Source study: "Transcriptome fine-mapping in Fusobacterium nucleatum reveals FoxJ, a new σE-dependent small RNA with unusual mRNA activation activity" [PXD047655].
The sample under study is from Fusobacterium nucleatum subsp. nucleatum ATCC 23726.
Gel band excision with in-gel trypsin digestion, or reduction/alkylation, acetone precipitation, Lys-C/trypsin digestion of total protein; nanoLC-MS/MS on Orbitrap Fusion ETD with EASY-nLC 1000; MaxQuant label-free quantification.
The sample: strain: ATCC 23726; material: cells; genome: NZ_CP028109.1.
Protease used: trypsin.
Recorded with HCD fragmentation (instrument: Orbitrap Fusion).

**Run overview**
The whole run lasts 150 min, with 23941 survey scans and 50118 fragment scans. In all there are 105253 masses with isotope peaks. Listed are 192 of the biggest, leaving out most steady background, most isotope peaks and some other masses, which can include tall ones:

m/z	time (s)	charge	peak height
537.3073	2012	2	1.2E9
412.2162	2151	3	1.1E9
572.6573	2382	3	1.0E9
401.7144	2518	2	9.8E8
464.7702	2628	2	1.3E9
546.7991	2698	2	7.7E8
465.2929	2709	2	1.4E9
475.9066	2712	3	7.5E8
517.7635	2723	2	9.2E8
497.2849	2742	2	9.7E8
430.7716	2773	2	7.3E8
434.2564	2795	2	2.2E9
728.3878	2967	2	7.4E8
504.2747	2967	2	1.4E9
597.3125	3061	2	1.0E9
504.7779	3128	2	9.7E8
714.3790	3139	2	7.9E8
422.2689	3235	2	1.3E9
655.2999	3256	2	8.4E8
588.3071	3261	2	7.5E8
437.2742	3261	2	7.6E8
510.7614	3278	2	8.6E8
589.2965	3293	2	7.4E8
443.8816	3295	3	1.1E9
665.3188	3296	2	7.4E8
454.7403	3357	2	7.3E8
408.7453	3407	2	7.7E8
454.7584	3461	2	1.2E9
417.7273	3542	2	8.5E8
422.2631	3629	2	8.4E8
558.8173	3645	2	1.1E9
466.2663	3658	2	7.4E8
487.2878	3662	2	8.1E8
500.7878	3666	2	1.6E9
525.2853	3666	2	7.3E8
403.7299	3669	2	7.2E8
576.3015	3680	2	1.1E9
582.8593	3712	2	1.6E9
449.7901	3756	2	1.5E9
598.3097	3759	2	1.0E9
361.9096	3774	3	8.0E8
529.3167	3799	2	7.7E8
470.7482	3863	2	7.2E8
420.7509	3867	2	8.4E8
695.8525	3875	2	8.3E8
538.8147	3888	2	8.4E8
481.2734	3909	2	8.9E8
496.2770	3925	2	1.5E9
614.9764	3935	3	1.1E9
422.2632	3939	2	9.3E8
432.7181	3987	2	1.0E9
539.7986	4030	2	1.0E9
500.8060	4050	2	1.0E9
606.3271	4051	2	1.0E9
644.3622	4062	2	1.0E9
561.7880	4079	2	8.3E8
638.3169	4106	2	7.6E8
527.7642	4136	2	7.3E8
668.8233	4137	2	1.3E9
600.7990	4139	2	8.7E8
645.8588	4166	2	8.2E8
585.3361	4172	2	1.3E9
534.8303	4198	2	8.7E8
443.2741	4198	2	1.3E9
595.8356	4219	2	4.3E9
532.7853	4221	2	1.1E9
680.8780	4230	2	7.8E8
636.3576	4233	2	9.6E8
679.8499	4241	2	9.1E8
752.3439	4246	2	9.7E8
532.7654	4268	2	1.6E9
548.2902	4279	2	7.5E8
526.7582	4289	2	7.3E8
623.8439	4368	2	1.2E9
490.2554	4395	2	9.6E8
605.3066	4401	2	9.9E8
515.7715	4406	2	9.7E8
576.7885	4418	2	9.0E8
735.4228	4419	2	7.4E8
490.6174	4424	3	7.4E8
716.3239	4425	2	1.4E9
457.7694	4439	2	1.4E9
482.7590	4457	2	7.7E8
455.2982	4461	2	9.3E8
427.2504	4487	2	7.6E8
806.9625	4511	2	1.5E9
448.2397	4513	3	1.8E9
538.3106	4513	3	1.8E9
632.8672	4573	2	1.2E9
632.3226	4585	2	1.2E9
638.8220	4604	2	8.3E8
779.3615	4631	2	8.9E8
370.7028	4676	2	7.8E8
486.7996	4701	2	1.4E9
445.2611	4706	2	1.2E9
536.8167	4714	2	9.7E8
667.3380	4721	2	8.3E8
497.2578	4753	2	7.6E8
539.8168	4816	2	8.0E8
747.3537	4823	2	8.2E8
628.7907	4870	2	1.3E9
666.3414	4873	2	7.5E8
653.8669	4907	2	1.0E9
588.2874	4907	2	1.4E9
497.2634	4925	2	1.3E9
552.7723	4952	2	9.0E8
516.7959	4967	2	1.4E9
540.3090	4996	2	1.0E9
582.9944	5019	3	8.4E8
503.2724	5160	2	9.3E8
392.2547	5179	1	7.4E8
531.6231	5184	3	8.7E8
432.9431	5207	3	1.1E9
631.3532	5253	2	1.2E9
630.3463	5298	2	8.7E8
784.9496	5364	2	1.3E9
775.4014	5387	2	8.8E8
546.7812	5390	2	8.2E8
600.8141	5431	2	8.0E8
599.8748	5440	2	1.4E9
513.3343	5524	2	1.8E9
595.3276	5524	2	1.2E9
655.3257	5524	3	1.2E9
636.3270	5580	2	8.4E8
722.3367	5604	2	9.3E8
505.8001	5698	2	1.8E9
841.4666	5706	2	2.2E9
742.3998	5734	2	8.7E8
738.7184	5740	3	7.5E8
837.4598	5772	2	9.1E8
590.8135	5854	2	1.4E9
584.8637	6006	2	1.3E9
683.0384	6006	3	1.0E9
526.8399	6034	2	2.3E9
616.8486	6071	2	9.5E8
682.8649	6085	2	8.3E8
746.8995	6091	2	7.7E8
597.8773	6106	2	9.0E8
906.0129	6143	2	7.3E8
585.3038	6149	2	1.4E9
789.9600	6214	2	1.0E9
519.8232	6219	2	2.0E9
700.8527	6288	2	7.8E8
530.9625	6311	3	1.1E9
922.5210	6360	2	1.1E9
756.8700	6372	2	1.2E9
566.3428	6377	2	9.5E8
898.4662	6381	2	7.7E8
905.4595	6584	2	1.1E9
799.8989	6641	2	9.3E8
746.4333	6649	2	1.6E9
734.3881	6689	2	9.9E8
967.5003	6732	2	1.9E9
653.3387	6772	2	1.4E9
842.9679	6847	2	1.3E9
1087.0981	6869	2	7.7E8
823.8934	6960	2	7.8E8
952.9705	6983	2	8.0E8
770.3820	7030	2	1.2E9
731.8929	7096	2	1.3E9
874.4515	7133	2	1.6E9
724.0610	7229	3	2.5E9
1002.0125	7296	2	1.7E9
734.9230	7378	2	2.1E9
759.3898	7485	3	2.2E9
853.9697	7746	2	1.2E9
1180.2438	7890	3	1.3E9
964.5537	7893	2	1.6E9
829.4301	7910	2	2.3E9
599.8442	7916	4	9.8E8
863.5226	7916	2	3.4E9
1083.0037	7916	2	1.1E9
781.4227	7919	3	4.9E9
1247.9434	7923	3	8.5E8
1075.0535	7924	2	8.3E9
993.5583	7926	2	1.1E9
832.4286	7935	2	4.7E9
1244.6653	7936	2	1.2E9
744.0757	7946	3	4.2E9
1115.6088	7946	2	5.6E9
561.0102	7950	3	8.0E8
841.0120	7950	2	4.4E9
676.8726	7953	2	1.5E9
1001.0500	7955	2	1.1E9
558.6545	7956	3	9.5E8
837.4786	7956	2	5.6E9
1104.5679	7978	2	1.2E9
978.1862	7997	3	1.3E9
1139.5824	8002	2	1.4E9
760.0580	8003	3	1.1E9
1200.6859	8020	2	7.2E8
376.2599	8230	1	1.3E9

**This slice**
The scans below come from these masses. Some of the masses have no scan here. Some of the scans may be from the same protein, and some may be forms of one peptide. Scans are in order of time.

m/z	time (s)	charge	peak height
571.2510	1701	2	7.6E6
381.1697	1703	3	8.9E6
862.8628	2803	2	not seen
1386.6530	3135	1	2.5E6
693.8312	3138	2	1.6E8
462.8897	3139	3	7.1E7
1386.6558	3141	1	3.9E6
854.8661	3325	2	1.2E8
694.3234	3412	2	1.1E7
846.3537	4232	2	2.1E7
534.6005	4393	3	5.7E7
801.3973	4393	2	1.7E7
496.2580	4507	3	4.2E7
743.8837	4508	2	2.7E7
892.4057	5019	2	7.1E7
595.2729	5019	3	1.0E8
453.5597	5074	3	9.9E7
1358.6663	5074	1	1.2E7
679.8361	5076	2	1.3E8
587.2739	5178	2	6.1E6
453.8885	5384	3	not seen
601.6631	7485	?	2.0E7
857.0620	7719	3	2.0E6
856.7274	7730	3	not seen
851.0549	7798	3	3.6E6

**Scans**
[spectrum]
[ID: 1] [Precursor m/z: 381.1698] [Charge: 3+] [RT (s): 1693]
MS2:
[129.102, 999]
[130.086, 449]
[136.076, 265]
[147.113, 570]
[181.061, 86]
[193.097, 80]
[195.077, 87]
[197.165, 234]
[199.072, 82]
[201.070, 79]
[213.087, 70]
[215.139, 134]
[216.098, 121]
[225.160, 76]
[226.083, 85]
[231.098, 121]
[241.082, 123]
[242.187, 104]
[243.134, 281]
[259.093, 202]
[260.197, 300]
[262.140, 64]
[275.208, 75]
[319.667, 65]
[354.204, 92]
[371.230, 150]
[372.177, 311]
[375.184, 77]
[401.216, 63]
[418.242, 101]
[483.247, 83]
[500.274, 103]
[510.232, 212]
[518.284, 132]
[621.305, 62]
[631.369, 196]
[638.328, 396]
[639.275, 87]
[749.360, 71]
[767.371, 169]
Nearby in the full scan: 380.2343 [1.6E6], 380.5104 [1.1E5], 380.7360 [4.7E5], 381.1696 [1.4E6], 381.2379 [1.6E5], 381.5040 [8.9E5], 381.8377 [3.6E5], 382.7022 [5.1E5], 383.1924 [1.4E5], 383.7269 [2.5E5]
Call: MNEEGYRDK
Confidence: 99%
Fragment annotation:
m/z 147.11: y1
m/z 262.14: y2
m/z 418.24: y3
m/z 638.33: y5
m/z 319.67: y5 2+
m/z 767.37: y6
m/z 129.10: y1-H2O
m/z 130.09: y1-NH3
m/z 401.22: y3-NH3
m/z 621.31: y5-NH3
m/z 749.36: y6-H2O
m/z 375.18: y6-H2O 2+
m/z 136.08: Y immonium

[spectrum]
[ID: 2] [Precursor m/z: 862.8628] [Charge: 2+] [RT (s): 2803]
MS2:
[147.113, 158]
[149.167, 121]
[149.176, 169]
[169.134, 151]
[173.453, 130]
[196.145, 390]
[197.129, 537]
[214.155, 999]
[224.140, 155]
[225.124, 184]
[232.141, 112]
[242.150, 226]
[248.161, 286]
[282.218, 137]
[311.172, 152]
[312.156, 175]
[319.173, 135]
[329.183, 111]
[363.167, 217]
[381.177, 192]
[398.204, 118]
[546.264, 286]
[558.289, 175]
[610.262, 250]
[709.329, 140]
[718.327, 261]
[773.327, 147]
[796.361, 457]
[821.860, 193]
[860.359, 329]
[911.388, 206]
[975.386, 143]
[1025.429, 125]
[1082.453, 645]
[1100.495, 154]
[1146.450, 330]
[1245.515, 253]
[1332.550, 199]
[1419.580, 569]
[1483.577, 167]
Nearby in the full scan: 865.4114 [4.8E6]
Call: QISSYGNDSYGSM(ox)SGR
Confidence: 99%
Fragment annotation:
m/z 232.14: y2
m/z 319.17: y3
m/z 610.26: y6
m/z 773.33: y7
m/z 860.36: y8
m/z 975.39: y9
m/z 1146.45: y11
m/z 1483.58: y14
m/z 242.15: b2
m/z 329.18: b3
m/z 546.26: y6-CH4SO
m/z 709.33: y7-CH4SO
m/z 796.36: y8-CH4SO
m/z 911.39: y9-CH4SO
m/z 1025.43: y10-CH4SO
m/z 1082.45: y11-CH4SO
m/z 1245.52: y12-CH4SO
m/z 1332.55: y13-CH4SO
m/z 1419.58: y14-CH4SO
m/z 224.14: b2-H2O
m/z 225.12: b2-NH3
m/z 311.17: b3-H2O
m/z 312.16: b3-NH3
m/z 398.20: b4-H2O
m/z 214.16: a2

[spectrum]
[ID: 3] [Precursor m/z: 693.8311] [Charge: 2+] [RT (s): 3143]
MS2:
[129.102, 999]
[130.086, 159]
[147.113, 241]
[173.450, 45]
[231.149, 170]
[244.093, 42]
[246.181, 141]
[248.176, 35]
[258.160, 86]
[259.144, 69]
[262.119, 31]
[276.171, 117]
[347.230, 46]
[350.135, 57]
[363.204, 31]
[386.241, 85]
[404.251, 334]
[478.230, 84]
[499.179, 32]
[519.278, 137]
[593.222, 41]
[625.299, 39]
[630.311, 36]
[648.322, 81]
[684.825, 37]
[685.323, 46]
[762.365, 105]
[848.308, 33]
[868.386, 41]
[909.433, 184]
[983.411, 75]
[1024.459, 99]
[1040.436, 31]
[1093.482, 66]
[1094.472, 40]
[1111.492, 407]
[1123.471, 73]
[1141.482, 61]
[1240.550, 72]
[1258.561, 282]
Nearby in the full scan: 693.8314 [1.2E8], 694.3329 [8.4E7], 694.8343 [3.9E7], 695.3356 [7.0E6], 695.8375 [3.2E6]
Call: KFSDFNEDGTVK
Confidence: 99%
Fragment annotation:
m/z 147.11: y1
m/z 246.18: y2
m/z 347.23: y3
m/z 404.25: y4
m/z 519.28: y5
m/z 648.32: y6
m/z 762.37: y7
m/z 909.43: y8
m/z 1024.46: y9
m/z 1111.49: y10
m/z 1258.56: y11
m/z 276.17: b2
m/z 363.20: b3
m/z 478.23: b4
m/z 625.30: b5
m/z 868.39: b7
m/z 983.41: b8
m/z 1040.44: b9
m/z 1141.48: b10
m/z 1240.55: b11
m/z 129.10: y1-H2O
m/z 130.09: y1-NH3
m/z 386.24: y4-H2O
m/z 630.31: y6-H2O
m/z 1093.48: y10-H2O
m/z 1094.47: y10-NH3
m/z 258.16: b2-H2O
m/z 259.14: b2-NH3
m/z 1123.47: b10-H2O
m/z 248.18: a2
m/z 684.83: prec-H2O 2+
m/z 685.32: prec-NH3 2+
m/z 244.09: NE internal
m/z 262.12: FN internal
m/z 350.14: FSD internal

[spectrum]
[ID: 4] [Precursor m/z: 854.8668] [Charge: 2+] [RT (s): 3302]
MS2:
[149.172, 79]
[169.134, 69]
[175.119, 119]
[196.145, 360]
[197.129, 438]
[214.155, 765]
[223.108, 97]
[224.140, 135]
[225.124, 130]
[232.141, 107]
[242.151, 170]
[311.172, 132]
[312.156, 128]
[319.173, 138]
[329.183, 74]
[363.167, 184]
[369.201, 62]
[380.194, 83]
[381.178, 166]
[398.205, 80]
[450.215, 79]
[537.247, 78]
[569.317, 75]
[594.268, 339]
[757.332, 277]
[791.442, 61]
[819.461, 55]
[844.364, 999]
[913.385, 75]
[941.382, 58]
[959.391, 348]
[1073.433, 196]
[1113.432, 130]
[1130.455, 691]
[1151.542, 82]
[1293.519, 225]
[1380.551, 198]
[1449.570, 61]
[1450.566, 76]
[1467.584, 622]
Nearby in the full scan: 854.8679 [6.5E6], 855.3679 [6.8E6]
Relative to scan 2, this peptide measures about 15.99 Da lighter. The peaks in common include that scan's b2, b3, y2 and y3. Shifted by that mass: scan 2's y6 to 594.27, y7 to 757.33, y8 to 844.36, y9 to 959.39, y11 to 1130.46.
Call: QISSYGNDSYGSMSGR
Confidence: 99%
Fragment annotation:
m/z 175.12: y1
m/z 232.14: y2
m/z 319.17: y3
m/z 450.22: y4
m/z 537.25: y5
m/z 594.27: y6
m/z 757.33: y7
m/z 844.36: y8
m/z 959.39: y9
m/z 1073.43: y10
m/z 1130.46: y11
m/z 1293.52: y12
m/z 1380.55: y13
m/z 1467.58: y14
m/z 242.15: b2
m/z 329.18: b3
m/z 941.38: y9-H2O
m/z 1113.43: y11-NH3
m/z 1449.57: y14-H2O
m/z 1450.57: y14-NH3
m/z 224.14: b2-H2O
m/z 225.12: b2-NH3
m/z 311.17: b3-H2O
m/z 312.16: b3-NH3
m/z 398.21: b4-H2O
m/z 214.16: a2

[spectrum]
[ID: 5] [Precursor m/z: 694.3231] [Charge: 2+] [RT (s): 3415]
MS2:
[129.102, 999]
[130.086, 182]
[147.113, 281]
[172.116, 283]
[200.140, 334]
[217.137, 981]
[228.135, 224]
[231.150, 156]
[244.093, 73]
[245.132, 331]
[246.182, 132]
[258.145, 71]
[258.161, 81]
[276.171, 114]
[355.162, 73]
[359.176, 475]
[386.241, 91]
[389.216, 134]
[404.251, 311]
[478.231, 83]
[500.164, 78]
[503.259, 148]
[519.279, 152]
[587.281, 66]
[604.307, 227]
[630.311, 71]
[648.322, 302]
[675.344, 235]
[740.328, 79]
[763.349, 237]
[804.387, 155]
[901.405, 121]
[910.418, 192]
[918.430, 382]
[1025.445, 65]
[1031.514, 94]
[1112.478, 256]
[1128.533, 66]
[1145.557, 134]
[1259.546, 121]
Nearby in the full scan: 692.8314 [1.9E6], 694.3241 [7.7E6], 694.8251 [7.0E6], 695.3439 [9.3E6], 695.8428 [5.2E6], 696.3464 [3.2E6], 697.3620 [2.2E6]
Relative to scan 3, the neutral mass is about 0.98 Da heavier. Recurring here: scan 3's b2, b4, y1, y2, y4, y5 and y6. Moved by the same mass: that scan's y7 to 763.35, y8 to 910.42, y9 to 1025.45, y10 to 1112.48, y11 to 1259.55.
Call: KFSDFN(deam)EDGTVK
Confidence: 99%
Fragment annotation:
m/z 147.11: y1
m/z 246.18: y2
m/z 404.25: y4
m/z 519.28: y5
m/z 648.32: y6
m/z 763.35: y7
m/z 910.42: y8
m/z 1025.45: y9
m/z 1112.48: y10
m/z 1259.55: y11
m/z 276.17: b2
m/z 478.23: b4
m/z 740.33: b6
m/z 129.10: y1-H2O
m/z 130.09: y1-NH3
m/z 386.24: y4-H2O
m/z 630.31: y6-H2O
m/z 258.16: b2-H2O
m/z 258.15: GTV internal

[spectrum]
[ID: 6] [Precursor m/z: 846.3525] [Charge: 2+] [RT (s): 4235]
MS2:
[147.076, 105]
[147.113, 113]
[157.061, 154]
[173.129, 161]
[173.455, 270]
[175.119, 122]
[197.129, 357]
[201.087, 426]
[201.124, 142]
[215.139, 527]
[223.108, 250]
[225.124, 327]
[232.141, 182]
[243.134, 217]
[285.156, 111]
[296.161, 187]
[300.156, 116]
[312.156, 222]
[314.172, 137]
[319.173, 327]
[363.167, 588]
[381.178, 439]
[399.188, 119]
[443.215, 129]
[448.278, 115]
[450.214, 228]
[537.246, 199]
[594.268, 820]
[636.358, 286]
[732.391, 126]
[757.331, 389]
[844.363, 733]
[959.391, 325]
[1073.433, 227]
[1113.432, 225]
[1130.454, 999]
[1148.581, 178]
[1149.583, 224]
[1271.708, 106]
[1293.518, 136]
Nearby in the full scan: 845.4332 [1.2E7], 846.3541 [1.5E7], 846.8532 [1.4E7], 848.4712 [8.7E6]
Compared with scan 4, the neutral mass is about 17.03 Da lighter. The peaks in common include that scan's y5, y6, y7, y8, y9, y10, y11 and y12. Shifted by that mass: scan 4's b2 to 225.12, b3 to 312.16.
Call: (pyro)-QISSYGNDSYGSMSGR
Confidence: 99%
Fragment annotation:
m/z 175.12: y1
m/z 232.14: y2
m/z 319.17: y3
m/z 450.21: y4
m/z 537.25: y5
m/z 594.27: y6
m/z 757.33: y7
m/z 844.36: y8
m/z 959.39: y9
m/z 1073.43: y10
m/z 1130.45: y11
m/z 1293.52: y12
m/z 225.12: b2
m/z 312.16: b3
m/z 399.19: b4
m/z 1113.43: y11-NH3
m/z 381.18: b4-H2O
m/z 197.13: a2
m/z 173.13: IS-CO internal
m/z 201.12: IS internal
Probably co-isolated: EIAEVSTEVANESAIK (2+), giving y1 147.11, b2 243.13, b3 314.17, b4 443.22, y7 732.39, y11 1148.58

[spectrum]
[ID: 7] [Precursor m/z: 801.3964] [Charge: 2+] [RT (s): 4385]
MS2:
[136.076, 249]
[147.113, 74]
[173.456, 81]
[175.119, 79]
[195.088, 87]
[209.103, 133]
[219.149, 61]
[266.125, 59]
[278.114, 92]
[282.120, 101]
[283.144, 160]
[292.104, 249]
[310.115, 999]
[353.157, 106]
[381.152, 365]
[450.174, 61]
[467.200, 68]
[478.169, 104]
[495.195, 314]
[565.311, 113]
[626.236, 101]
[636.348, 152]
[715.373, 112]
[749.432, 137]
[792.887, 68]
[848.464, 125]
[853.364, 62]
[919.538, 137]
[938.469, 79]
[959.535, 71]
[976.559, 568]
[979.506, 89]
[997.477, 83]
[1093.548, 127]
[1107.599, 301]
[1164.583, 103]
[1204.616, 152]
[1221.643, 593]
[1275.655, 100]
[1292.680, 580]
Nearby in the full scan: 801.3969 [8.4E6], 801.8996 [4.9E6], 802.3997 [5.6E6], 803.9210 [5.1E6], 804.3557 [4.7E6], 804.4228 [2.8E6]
Call: DGHANMGGILAFRDK
Confidence: 99%
Fragment annotation:
m/z 147.11: y1
m/z 565.31: y4
m/z 636.35: y5
m/z 749.43: y6
m/z 919.54: y8
m/z 976.56: y9
m/z 1107.60: y10
m/z 1221.64: y11
m/z 1292.68: y12
m/z 715.37: y13 2+
m/z 310.12: b3
m/z 381.15: b4
m/z 495.20: b5
m/z 626.24: b6
m/z 853.36: b9
m/z 959.54: y9-NH3
m/z 1204.62: y11-NH3
m/z 1275.66: y12-NH3
m/z 292.10: b3-H2O
m/z 478.17: b5-NH3
m/z 282.12: a3
m/z 353.16: a4
m/z 467.20: a5
m/z 792.89: prec-NH3 2+
m/z 195.09: GH internal
m/z 209.10: HA internal
m/z 266.13: GHA internal

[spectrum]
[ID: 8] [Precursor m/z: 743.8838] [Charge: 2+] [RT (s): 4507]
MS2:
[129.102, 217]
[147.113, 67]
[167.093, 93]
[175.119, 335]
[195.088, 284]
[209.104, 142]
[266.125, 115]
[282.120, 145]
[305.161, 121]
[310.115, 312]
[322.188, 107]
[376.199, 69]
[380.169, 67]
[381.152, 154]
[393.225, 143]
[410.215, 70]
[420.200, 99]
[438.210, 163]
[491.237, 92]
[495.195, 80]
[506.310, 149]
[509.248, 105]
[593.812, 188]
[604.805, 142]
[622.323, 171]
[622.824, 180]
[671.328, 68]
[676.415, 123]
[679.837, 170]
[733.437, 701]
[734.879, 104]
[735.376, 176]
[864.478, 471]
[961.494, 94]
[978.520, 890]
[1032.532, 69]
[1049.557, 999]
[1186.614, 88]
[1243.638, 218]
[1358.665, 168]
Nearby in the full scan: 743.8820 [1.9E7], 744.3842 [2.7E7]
Call: KDGHANMGGILAFR
Confidence: 99%
Fragment annotation:
m/z 175.12: y1
m/z 322.19: y2
m/z 393.23: y3
m/z 506.31: y4
m/z 676.42: y6
m/z 733.44: y7
m/z 864.48: y8
m/z 978.52: y9
m/z 1049.56: y10
m/z 1186.61: y11
m/z 593.81: y11 2+
m/z 1243.64: y12
m/z 622.32: y12 2+
m/z 1358.67: y13
m/z 679.84: y13 2+
m/z 438.21: b4
m/z 509.25: b5
m/z 491.24: b10 2+
m/z 305.16: y2-NH3
m/z 376.20: y3-NH3
m/z 961.49: y9-NH3
m/z 1032.53: y10-NH3
m/z 671.33: y13-NH3 2+
m/z 420.20: b4-H2O
m/z 410.22: a4
m/z 734.88: prec-H2O 2+
m/z 735.38: prec-NH3 2+
m/z 167.09: GH-CO internal
m/z 195.09: GH internal
m/z 209.10: HA internal
m/z 266.13: GHA internal
m/z 310.12: DGH internal
m/z 380.17: GHAN internal
m/z 381.15: DGHA internal
m/z 622.82: y12 2+ iso1

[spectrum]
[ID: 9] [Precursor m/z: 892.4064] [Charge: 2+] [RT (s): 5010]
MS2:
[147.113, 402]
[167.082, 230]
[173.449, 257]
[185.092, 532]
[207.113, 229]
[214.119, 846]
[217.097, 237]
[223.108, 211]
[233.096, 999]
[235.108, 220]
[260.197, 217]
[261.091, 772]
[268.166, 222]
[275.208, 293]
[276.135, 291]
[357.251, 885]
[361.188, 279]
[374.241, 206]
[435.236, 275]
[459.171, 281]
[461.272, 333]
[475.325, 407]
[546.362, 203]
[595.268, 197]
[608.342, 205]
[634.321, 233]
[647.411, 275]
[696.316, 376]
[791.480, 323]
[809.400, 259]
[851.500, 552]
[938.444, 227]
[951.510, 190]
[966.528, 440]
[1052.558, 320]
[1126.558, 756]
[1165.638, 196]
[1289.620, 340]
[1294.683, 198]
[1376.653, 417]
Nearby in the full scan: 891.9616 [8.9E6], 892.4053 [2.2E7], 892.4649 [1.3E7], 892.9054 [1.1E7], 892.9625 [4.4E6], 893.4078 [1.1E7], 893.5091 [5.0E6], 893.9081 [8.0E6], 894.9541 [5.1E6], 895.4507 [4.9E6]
Call: EMFSYC(cam)DGFTASLKK
Confidence: 99%
Fragment annotation:
m/z 147.11: y1
m/z 275.21: y2
m/z 475.33: y4
m/z 546.36: y5
m/z 647.41: y6
m/z 851.50: y8
m/z 966.53: y9
m/z 1126.56: y10
m/z 1289.62: y11
m/z 1376.65: y12
m/z 261.09: b2
m/z 233.10: a2
m/z 207.11: FS-CO internal
m/z 217.10: FS-H2O internal
m/z 235.11: FS internal
Probably co-isolated: VNFQELTC(cam)PTHVPLK (2+), giving b2 214.12, y2 260.20, y3 357.25, b3 361.19, y7 791.48, y8 951.51, y9 1052.56, y10 1165.64, y11 1294.68

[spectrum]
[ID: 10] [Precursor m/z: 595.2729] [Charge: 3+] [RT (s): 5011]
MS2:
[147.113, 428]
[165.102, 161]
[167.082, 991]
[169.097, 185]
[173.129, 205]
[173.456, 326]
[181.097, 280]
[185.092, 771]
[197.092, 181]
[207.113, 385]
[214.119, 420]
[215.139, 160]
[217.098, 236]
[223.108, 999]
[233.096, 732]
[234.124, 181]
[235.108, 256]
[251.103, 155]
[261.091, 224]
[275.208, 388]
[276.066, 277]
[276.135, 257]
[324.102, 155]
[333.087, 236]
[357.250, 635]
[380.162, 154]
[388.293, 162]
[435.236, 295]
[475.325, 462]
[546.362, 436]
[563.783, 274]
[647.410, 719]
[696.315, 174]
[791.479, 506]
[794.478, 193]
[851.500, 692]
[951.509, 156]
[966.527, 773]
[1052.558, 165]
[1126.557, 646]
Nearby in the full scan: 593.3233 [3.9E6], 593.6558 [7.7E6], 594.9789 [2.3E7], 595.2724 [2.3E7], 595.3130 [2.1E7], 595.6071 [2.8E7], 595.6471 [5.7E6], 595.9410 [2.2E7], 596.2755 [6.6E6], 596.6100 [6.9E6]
Same neutral mass as scan 9, in a different charge state and at about the same time. The peaks in common include scan 9's y1, y2, y4, y5, y6, y8, y9 and y10.
Call: EMFSYC(cam)DGFTASLKK
Confidence: 99%
Fragment annotation:
m/z 147.11: y1
m/z 275.21: y2
m/z 388.29: y3
m/z 475.33: y4
m/z 546.36: y5
m/z 647.41: y6
m/z 794.48: y7
m/z 851.50: y8
m/z 966.53: y9
m/z 1126.56: y10
m/z 563.78: y10 2+
m/z 261.09: b2
m/z 233.10: a2
m/z 380.16: a3
m/z 207.11: FS-CO internal
m/z 217.10: FS-H2O internal
m/z 223.11: SY-CO internal
m/z 235.11: FS internal
m/z 251.10: SY internal
m/z 276.07: C(cam)D internal
m/z 324.10: YC(cam) internal
m/z 333.09: C(cam)DG internal
Probably co-isolated: VNFQELTC(cam)PTHVPLK (3+), giving b2 214.12, y3 357.25, y7 791.48, y8 951.51, y9 1052.56

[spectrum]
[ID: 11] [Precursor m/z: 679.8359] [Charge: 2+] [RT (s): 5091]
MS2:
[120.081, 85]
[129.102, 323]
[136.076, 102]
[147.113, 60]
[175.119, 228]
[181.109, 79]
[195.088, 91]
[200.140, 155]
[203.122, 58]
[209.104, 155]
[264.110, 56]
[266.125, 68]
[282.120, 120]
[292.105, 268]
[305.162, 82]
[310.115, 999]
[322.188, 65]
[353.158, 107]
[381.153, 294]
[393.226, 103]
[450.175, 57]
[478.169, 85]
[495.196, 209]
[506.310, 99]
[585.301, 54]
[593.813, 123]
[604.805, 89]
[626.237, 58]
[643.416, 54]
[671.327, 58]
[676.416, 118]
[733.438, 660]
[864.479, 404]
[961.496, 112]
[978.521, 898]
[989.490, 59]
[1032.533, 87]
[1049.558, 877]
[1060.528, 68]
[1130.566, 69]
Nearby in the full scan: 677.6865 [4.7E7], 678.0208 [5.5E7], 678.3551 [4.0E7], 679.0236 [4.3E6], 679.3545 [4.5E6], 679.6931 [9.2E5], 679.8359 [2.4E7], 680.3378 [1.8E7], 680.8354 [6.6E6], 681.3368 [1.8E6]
Against scan 8, this peptide measures about 128.10 Da lighter. Shared peaks include that scan's y3, y4, y6, y7, y8, y9, y10 and y11 2+. Shifted by that mass: scan 8's b4 to 310.12 (b3 here), b5 to 381.15 (b4 here).
Call: DGHANMGGILAFR
Confidence: 99%
Fragment annotation:
m/z 175.12: y1
m/z 322.19: y2
m/z 393.23: y3
m/z 506.31: y4
m/z 676.42: y6
m/z 733.44: y7
m/z 864.48: y8
m/z 978.52: y9
m/z 1049.56: y10
m/z 593.81: y11 2+
m/z 310.12: b3
m/z 381.15: b4
m/z 495.20: b5
m/z 626.24: b6
m/z 305.16: y2-NH3
m/z 961.50: y9-NH3
m/z 1032.53: y10-NH3
m/z 585.30: y11-NH3 2+
m/z 292.11: b3-H2O
m/z 478.17: b5-NH3
m/z 282.12: a3
m/z 353.16: a4
m/z 671.33: prec-NH3 2+
m/z 181.11: HA-CO internal
m/z 195.09: GH internal
m/z 209.10: HA internal
m/z 266.13: GHA internal
m/z 120.08: F immonium

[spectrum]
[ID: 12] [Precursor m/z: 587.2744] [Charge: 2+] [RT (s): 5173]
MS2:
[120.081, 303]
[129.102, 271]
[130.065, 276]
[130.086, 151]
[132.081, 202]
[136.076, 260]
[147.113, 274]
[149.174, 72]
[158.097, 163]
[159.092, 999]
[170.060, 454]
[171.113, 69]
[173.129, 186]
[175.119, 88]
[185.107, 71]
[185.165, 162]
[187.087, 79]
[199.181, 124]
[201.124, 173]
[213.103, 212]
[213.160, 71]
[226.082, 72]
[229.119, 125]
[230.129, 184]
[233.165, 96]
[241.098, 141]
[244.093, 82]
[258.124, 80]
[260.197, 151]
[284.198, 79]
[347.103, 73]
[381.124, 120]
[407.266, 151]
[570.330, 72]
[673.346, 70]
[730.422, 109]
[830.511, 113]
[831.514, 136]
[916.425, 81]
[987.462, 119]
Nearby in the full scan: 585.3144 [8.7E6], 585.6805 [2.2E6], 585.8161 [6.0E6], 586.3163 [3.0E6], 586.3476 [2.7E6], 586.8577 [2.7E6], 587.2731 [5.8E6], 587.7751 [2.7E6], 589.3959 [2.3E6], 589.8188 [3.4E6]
Call: WAENCYFIK
Confidence: 99%
Fragment annotation:
m/z 147.11: y1
m/z 260.20: y2
m/z 407.27: y3
m/z 570.33: y4
m/z 916.43: y7
m/z 987.46: y8
m/z 258.12: b2
m/z 129.10: y1-H2O
m/z 130.09: y1-NH3
m/z 230.13: a2
m/z 226.08: EN-H2O internal
m/z 244.09: EN internal
m/z 347.10: ENC internal
m/z 381.12: NCY internal
m/z 120.08: F immonium
m/z 136.08: Y immonium
m/z 159.09: W immonium

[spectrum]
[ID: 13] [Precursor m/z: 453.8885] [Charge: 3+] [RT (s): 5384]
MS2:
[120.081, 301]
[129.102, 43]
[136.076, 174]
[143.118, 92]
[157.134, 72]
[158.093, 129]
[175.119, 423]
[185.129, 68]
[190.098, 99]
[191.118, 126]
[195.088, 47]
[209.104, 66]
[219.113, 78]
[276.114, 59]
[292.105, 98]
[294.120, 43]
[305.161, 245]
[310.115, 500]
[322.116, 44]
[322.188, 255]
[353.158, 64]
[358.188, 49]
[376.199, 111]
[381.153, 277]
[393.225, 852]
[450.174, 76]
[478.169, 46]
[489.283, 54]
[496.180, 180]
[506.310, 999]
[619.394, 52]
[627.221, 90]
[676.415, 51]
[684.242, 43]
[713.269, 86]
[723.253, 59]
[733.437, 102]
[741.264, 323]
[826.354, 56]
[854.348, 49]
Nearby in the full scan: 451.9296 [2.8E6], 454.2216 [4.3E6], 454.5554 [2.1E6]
Relative to scan 11, this peptide measures about 0.99 Da heavier. The peaks in common include scan 11's b3, b4, y1, y2, y3, y4, y6 and y7. Shifted by that mass: that scan's b5 to 496.18, b6 to 627.22.
Call: DGHAN(deam)MGGILAFR
Confidence: 99%
Fragment annotation:
m/z 175.12: y1
m/z 322.19: y2
m/z 393.23: y3
m/z 506.31: y4
m/z 619.39: y5
m/z 676.42: y6
m/z 733.44: y7
m/z 310.12: b3
m/z 381.15: b4
m/z 496.18: b5
m/z 627.22: b6
m/z 684.24: b7
m/z 741.26: b8
m/z 854.35: b9
m/z 158.09: y1-NH3
m/z 305.16: y2-NH3
m/z 376.20: y3-NH3
m/z 489.28: y4-NH3
m/z 292.11: b3-H2O
m/z 478.17: b5-H2O
m/z 723.25: b8-H2O
m/z 353.16: a4
m/z 713.27: a8
m/z 826.35: a9
m/z 157.13: LA-CO internal
m/z 185.13: LA internal
m/z 191.12: AF-CO internal
m/z 195.09: GH internal
m/z 209.10: HA internal
m/z 219.11: AF internal
m/z 120.08: F immonium

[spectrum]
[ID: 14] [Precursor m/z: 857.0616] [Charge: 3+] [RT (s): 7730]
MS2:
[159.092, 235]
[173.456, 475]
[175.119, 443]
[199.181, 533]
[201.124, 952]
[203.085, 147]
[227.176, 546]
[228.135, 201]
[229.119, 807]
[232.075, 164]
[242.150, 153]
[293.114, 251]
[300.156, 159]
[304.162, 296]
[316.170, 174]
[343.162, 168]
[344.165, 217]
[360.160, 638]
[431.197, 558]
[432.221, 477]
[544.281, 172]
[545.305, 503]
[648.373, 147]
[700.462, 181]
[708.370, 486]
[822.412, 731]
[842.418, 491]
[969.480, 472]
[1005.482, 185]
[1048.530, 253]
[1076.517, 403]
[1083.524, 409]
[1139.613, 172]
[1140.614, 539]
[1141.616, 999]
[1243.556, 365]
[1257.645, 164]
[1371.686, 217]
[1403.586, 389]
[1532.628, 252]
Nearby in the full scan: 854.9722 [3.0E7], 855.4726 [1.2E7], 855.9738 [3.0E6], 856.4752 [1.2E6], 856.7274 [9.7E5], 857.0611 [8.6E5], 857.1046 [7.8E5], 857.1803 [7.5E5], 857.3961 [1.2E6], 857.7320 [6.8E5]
Call: DIM(ox)ALAAGLYEC(cam)C(cam)NFNYLQER via the M+2 peak
Confidence: 90%
Fragment annotation:
m/z 175.12: y1
m/z 304.16: y2
m/z 432.22: y3
m/z 545.31: y4
m/z 708.37: y5
m/z 822.41: y6
m/z 969.48: y7
m/z 1083.52: y8
m/z 1243.56: y9
m/z 1403.59: y10
m/z 1532.63: y11
m/z 229.12: b2
m/z 201.12: a2
m/z 242.15: LQ internal
m/z 293.11: YE internal

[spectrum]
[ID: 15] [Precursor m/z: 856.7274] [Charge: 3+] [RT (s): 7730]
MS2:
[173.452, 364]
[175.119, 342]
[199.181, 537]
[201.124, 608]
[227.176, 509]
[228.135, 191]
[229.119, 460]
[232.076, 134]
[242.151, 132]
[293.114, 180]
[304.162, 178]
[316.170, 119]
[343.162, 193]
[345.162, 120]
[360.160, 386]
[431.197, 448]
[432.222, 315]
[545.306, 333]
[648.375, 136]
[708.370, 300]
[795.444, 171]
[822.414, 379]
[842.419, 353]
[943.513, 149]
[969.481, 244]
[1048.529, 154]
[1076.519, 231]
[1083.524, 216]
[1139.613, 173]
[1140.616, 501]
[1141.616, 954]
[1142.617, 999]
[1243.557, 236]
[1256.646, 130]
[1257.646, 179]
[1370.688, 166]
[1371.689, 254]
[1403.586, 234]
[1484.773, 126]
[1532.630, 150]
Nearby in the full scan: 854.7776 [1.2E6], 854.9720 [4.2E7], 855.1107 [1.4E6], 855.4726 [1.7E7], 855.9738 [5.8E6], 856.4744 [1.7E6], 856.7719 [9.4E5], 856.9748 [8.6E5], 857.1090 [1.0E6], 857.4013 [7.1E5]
Call: DIM(ox)ALAAGLYEC(cam)C(cam)NFNYLQER via the M+1 peak
Confidence: 90%
Fragment annotation:
m/z 175.12: y1
m/z 304.16: y2
m/z 432.22: y3
m/z 545.31: y4
m/z 708.37: y5
m/z 822.41: y6
m/z 969.48: y7
m/z 1083.52: y8
m/z 1243.56: y9
m/z 1403.59: y10
m/z 1532.63: y11
m/z 229.12: b2
m/z 201.12: a2
m/z 242.15: AGL internal

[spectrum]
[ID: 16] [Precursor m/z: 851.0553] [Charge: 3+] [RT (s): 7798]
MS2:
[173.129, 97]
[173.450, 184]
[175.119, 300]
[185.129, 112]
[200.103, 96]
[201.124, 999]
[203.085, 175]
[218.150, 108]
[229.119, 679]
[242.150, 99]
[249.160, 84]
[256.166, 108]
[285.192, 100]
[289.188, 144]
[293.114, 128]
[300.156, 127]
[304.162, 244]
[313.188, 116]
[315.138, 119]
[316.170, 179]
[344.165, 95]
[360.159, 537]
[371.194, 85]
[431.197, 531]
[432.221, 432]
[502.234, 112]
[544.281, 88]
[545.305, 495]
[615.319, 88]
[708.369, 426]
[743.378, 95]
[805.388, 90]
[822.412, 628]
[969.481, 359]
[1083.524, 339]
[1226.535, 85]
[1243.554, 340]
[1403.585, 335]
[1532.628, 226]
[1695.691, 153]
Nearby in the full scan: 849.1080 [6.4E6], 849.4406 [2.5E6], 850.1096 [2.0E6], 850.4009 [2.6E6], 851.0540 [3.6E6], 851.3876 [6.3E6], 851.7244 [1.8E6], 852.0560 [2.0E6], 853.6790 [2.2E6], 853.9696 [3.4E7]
Call: DIMALAAGLYEC(cam)C(cam)NFNYLQER
Confidence: 99%
Fragment annotation:
m/z 175.12: y1
m/z 304.16: y2
m/z 432.22: y3
m/z 545.31: y4
m/z 708.37: y5
m/z 822.41: y6
m/z 969.48: y7
m/z 1083.52: y8
m/z 1243.55: y9
m/z 1403.59: y10
m/z 1532.63: y11
m/z 1695.69: y12
m/z 229.12: b2
m/z 360.16: b3
m/z 431.20: b4
m/z 544.28: b5
m/z 615.32: b6
m/z 743.38: b8
m/z 805.39: y6-NH3
m/z 1226.54: y9-NH3
m/z 201.12: a2
m/z 185.13: AL internal
m/z 200.10: AAG internal
m/z 203.09: MA internal
m/z 242.15: LQ internal
m/z 256.17: ALA internal
m/z 293.11: YE internal
m/z 313.19: LAAG internal
m/z 316.17: IMA internal
m/z 371.19: LQE internal

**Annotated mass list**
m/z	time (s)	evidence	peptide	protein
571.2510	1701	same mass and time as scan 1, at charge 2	MNEEGYRDK	tnaA
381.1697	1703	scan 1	MNEEGYRDK	tnaA
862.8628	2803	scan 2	QISSYGNDSYGSM(ox)SGR	tnaA
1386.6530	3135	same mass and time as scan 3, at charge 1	KFSDFNEDGTVK	tnaA
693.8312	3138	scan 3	KFSDFNEDGTVK	tnaA
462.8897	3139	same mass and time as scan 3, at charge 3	KFSDFNEDGTVK	tnaA
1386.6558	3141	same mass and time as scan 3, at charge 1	KFSDFNEDGTVK	tnaA
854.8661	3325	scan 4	QISSYGNDSYGSMSGR	tnaA
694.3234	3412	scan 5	KFSDFN(deam)EDGTVK	tnaA
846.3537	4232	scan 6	(pyro)-QISSYGNDSYGSMSGR	tnaA
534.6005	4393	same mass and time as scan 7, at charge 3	DGHANMGGILAFRDK	tnaA
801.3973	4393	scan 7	DGHANMGGILAFRDK	tnaA
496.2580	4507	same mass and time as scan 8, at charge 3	KDGHANMGGILAFR	tnaA
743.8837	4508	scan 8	KDGHANMGGILAFR	tnaA
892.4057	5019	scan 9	EMFSYC(cam)DGFTASLKK	tnaA
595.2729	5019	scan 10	EMFSYC(cam)DGFTASLKK	tnaA
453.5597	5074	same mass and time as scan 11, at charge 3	DGHANMGGILAFR	tnaA
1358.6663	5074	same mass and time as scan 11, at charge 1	DGHANMGGILAFR	tnaA
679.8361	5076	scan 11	DGHANMGGILAFR	tnaA
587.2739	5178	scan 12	WAENCYFIK	tnaA
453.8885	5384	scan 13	DGHAN(deam)MGGILAFR	tnaA
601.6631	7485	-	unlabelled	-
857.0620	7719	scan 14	DIM(ox)ALAAGLYEC(cam)C(cam)NFNYLQER via the M+2 peak	tnaA
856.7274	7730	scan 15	DIM(ox)ALAAGLYEC(cam)C(cam)NFNYLQER via the M+1 peak	tnaA
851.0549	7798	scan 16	DIMALAAGLYEC(cam)C(cam)NFNYLQER	tnaA

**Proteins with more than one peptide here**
- Scans 1, 2, 3, 4, 5, 6, 7, 8, 9, 10, 11, 12, 13, 14, 15 and 16: 9 peptides of Beta-eliminating lyase (tnaA, D5RF17). These scans cover residues 281-298, 306-335, 341-352 and 363-399 of its 545 residues.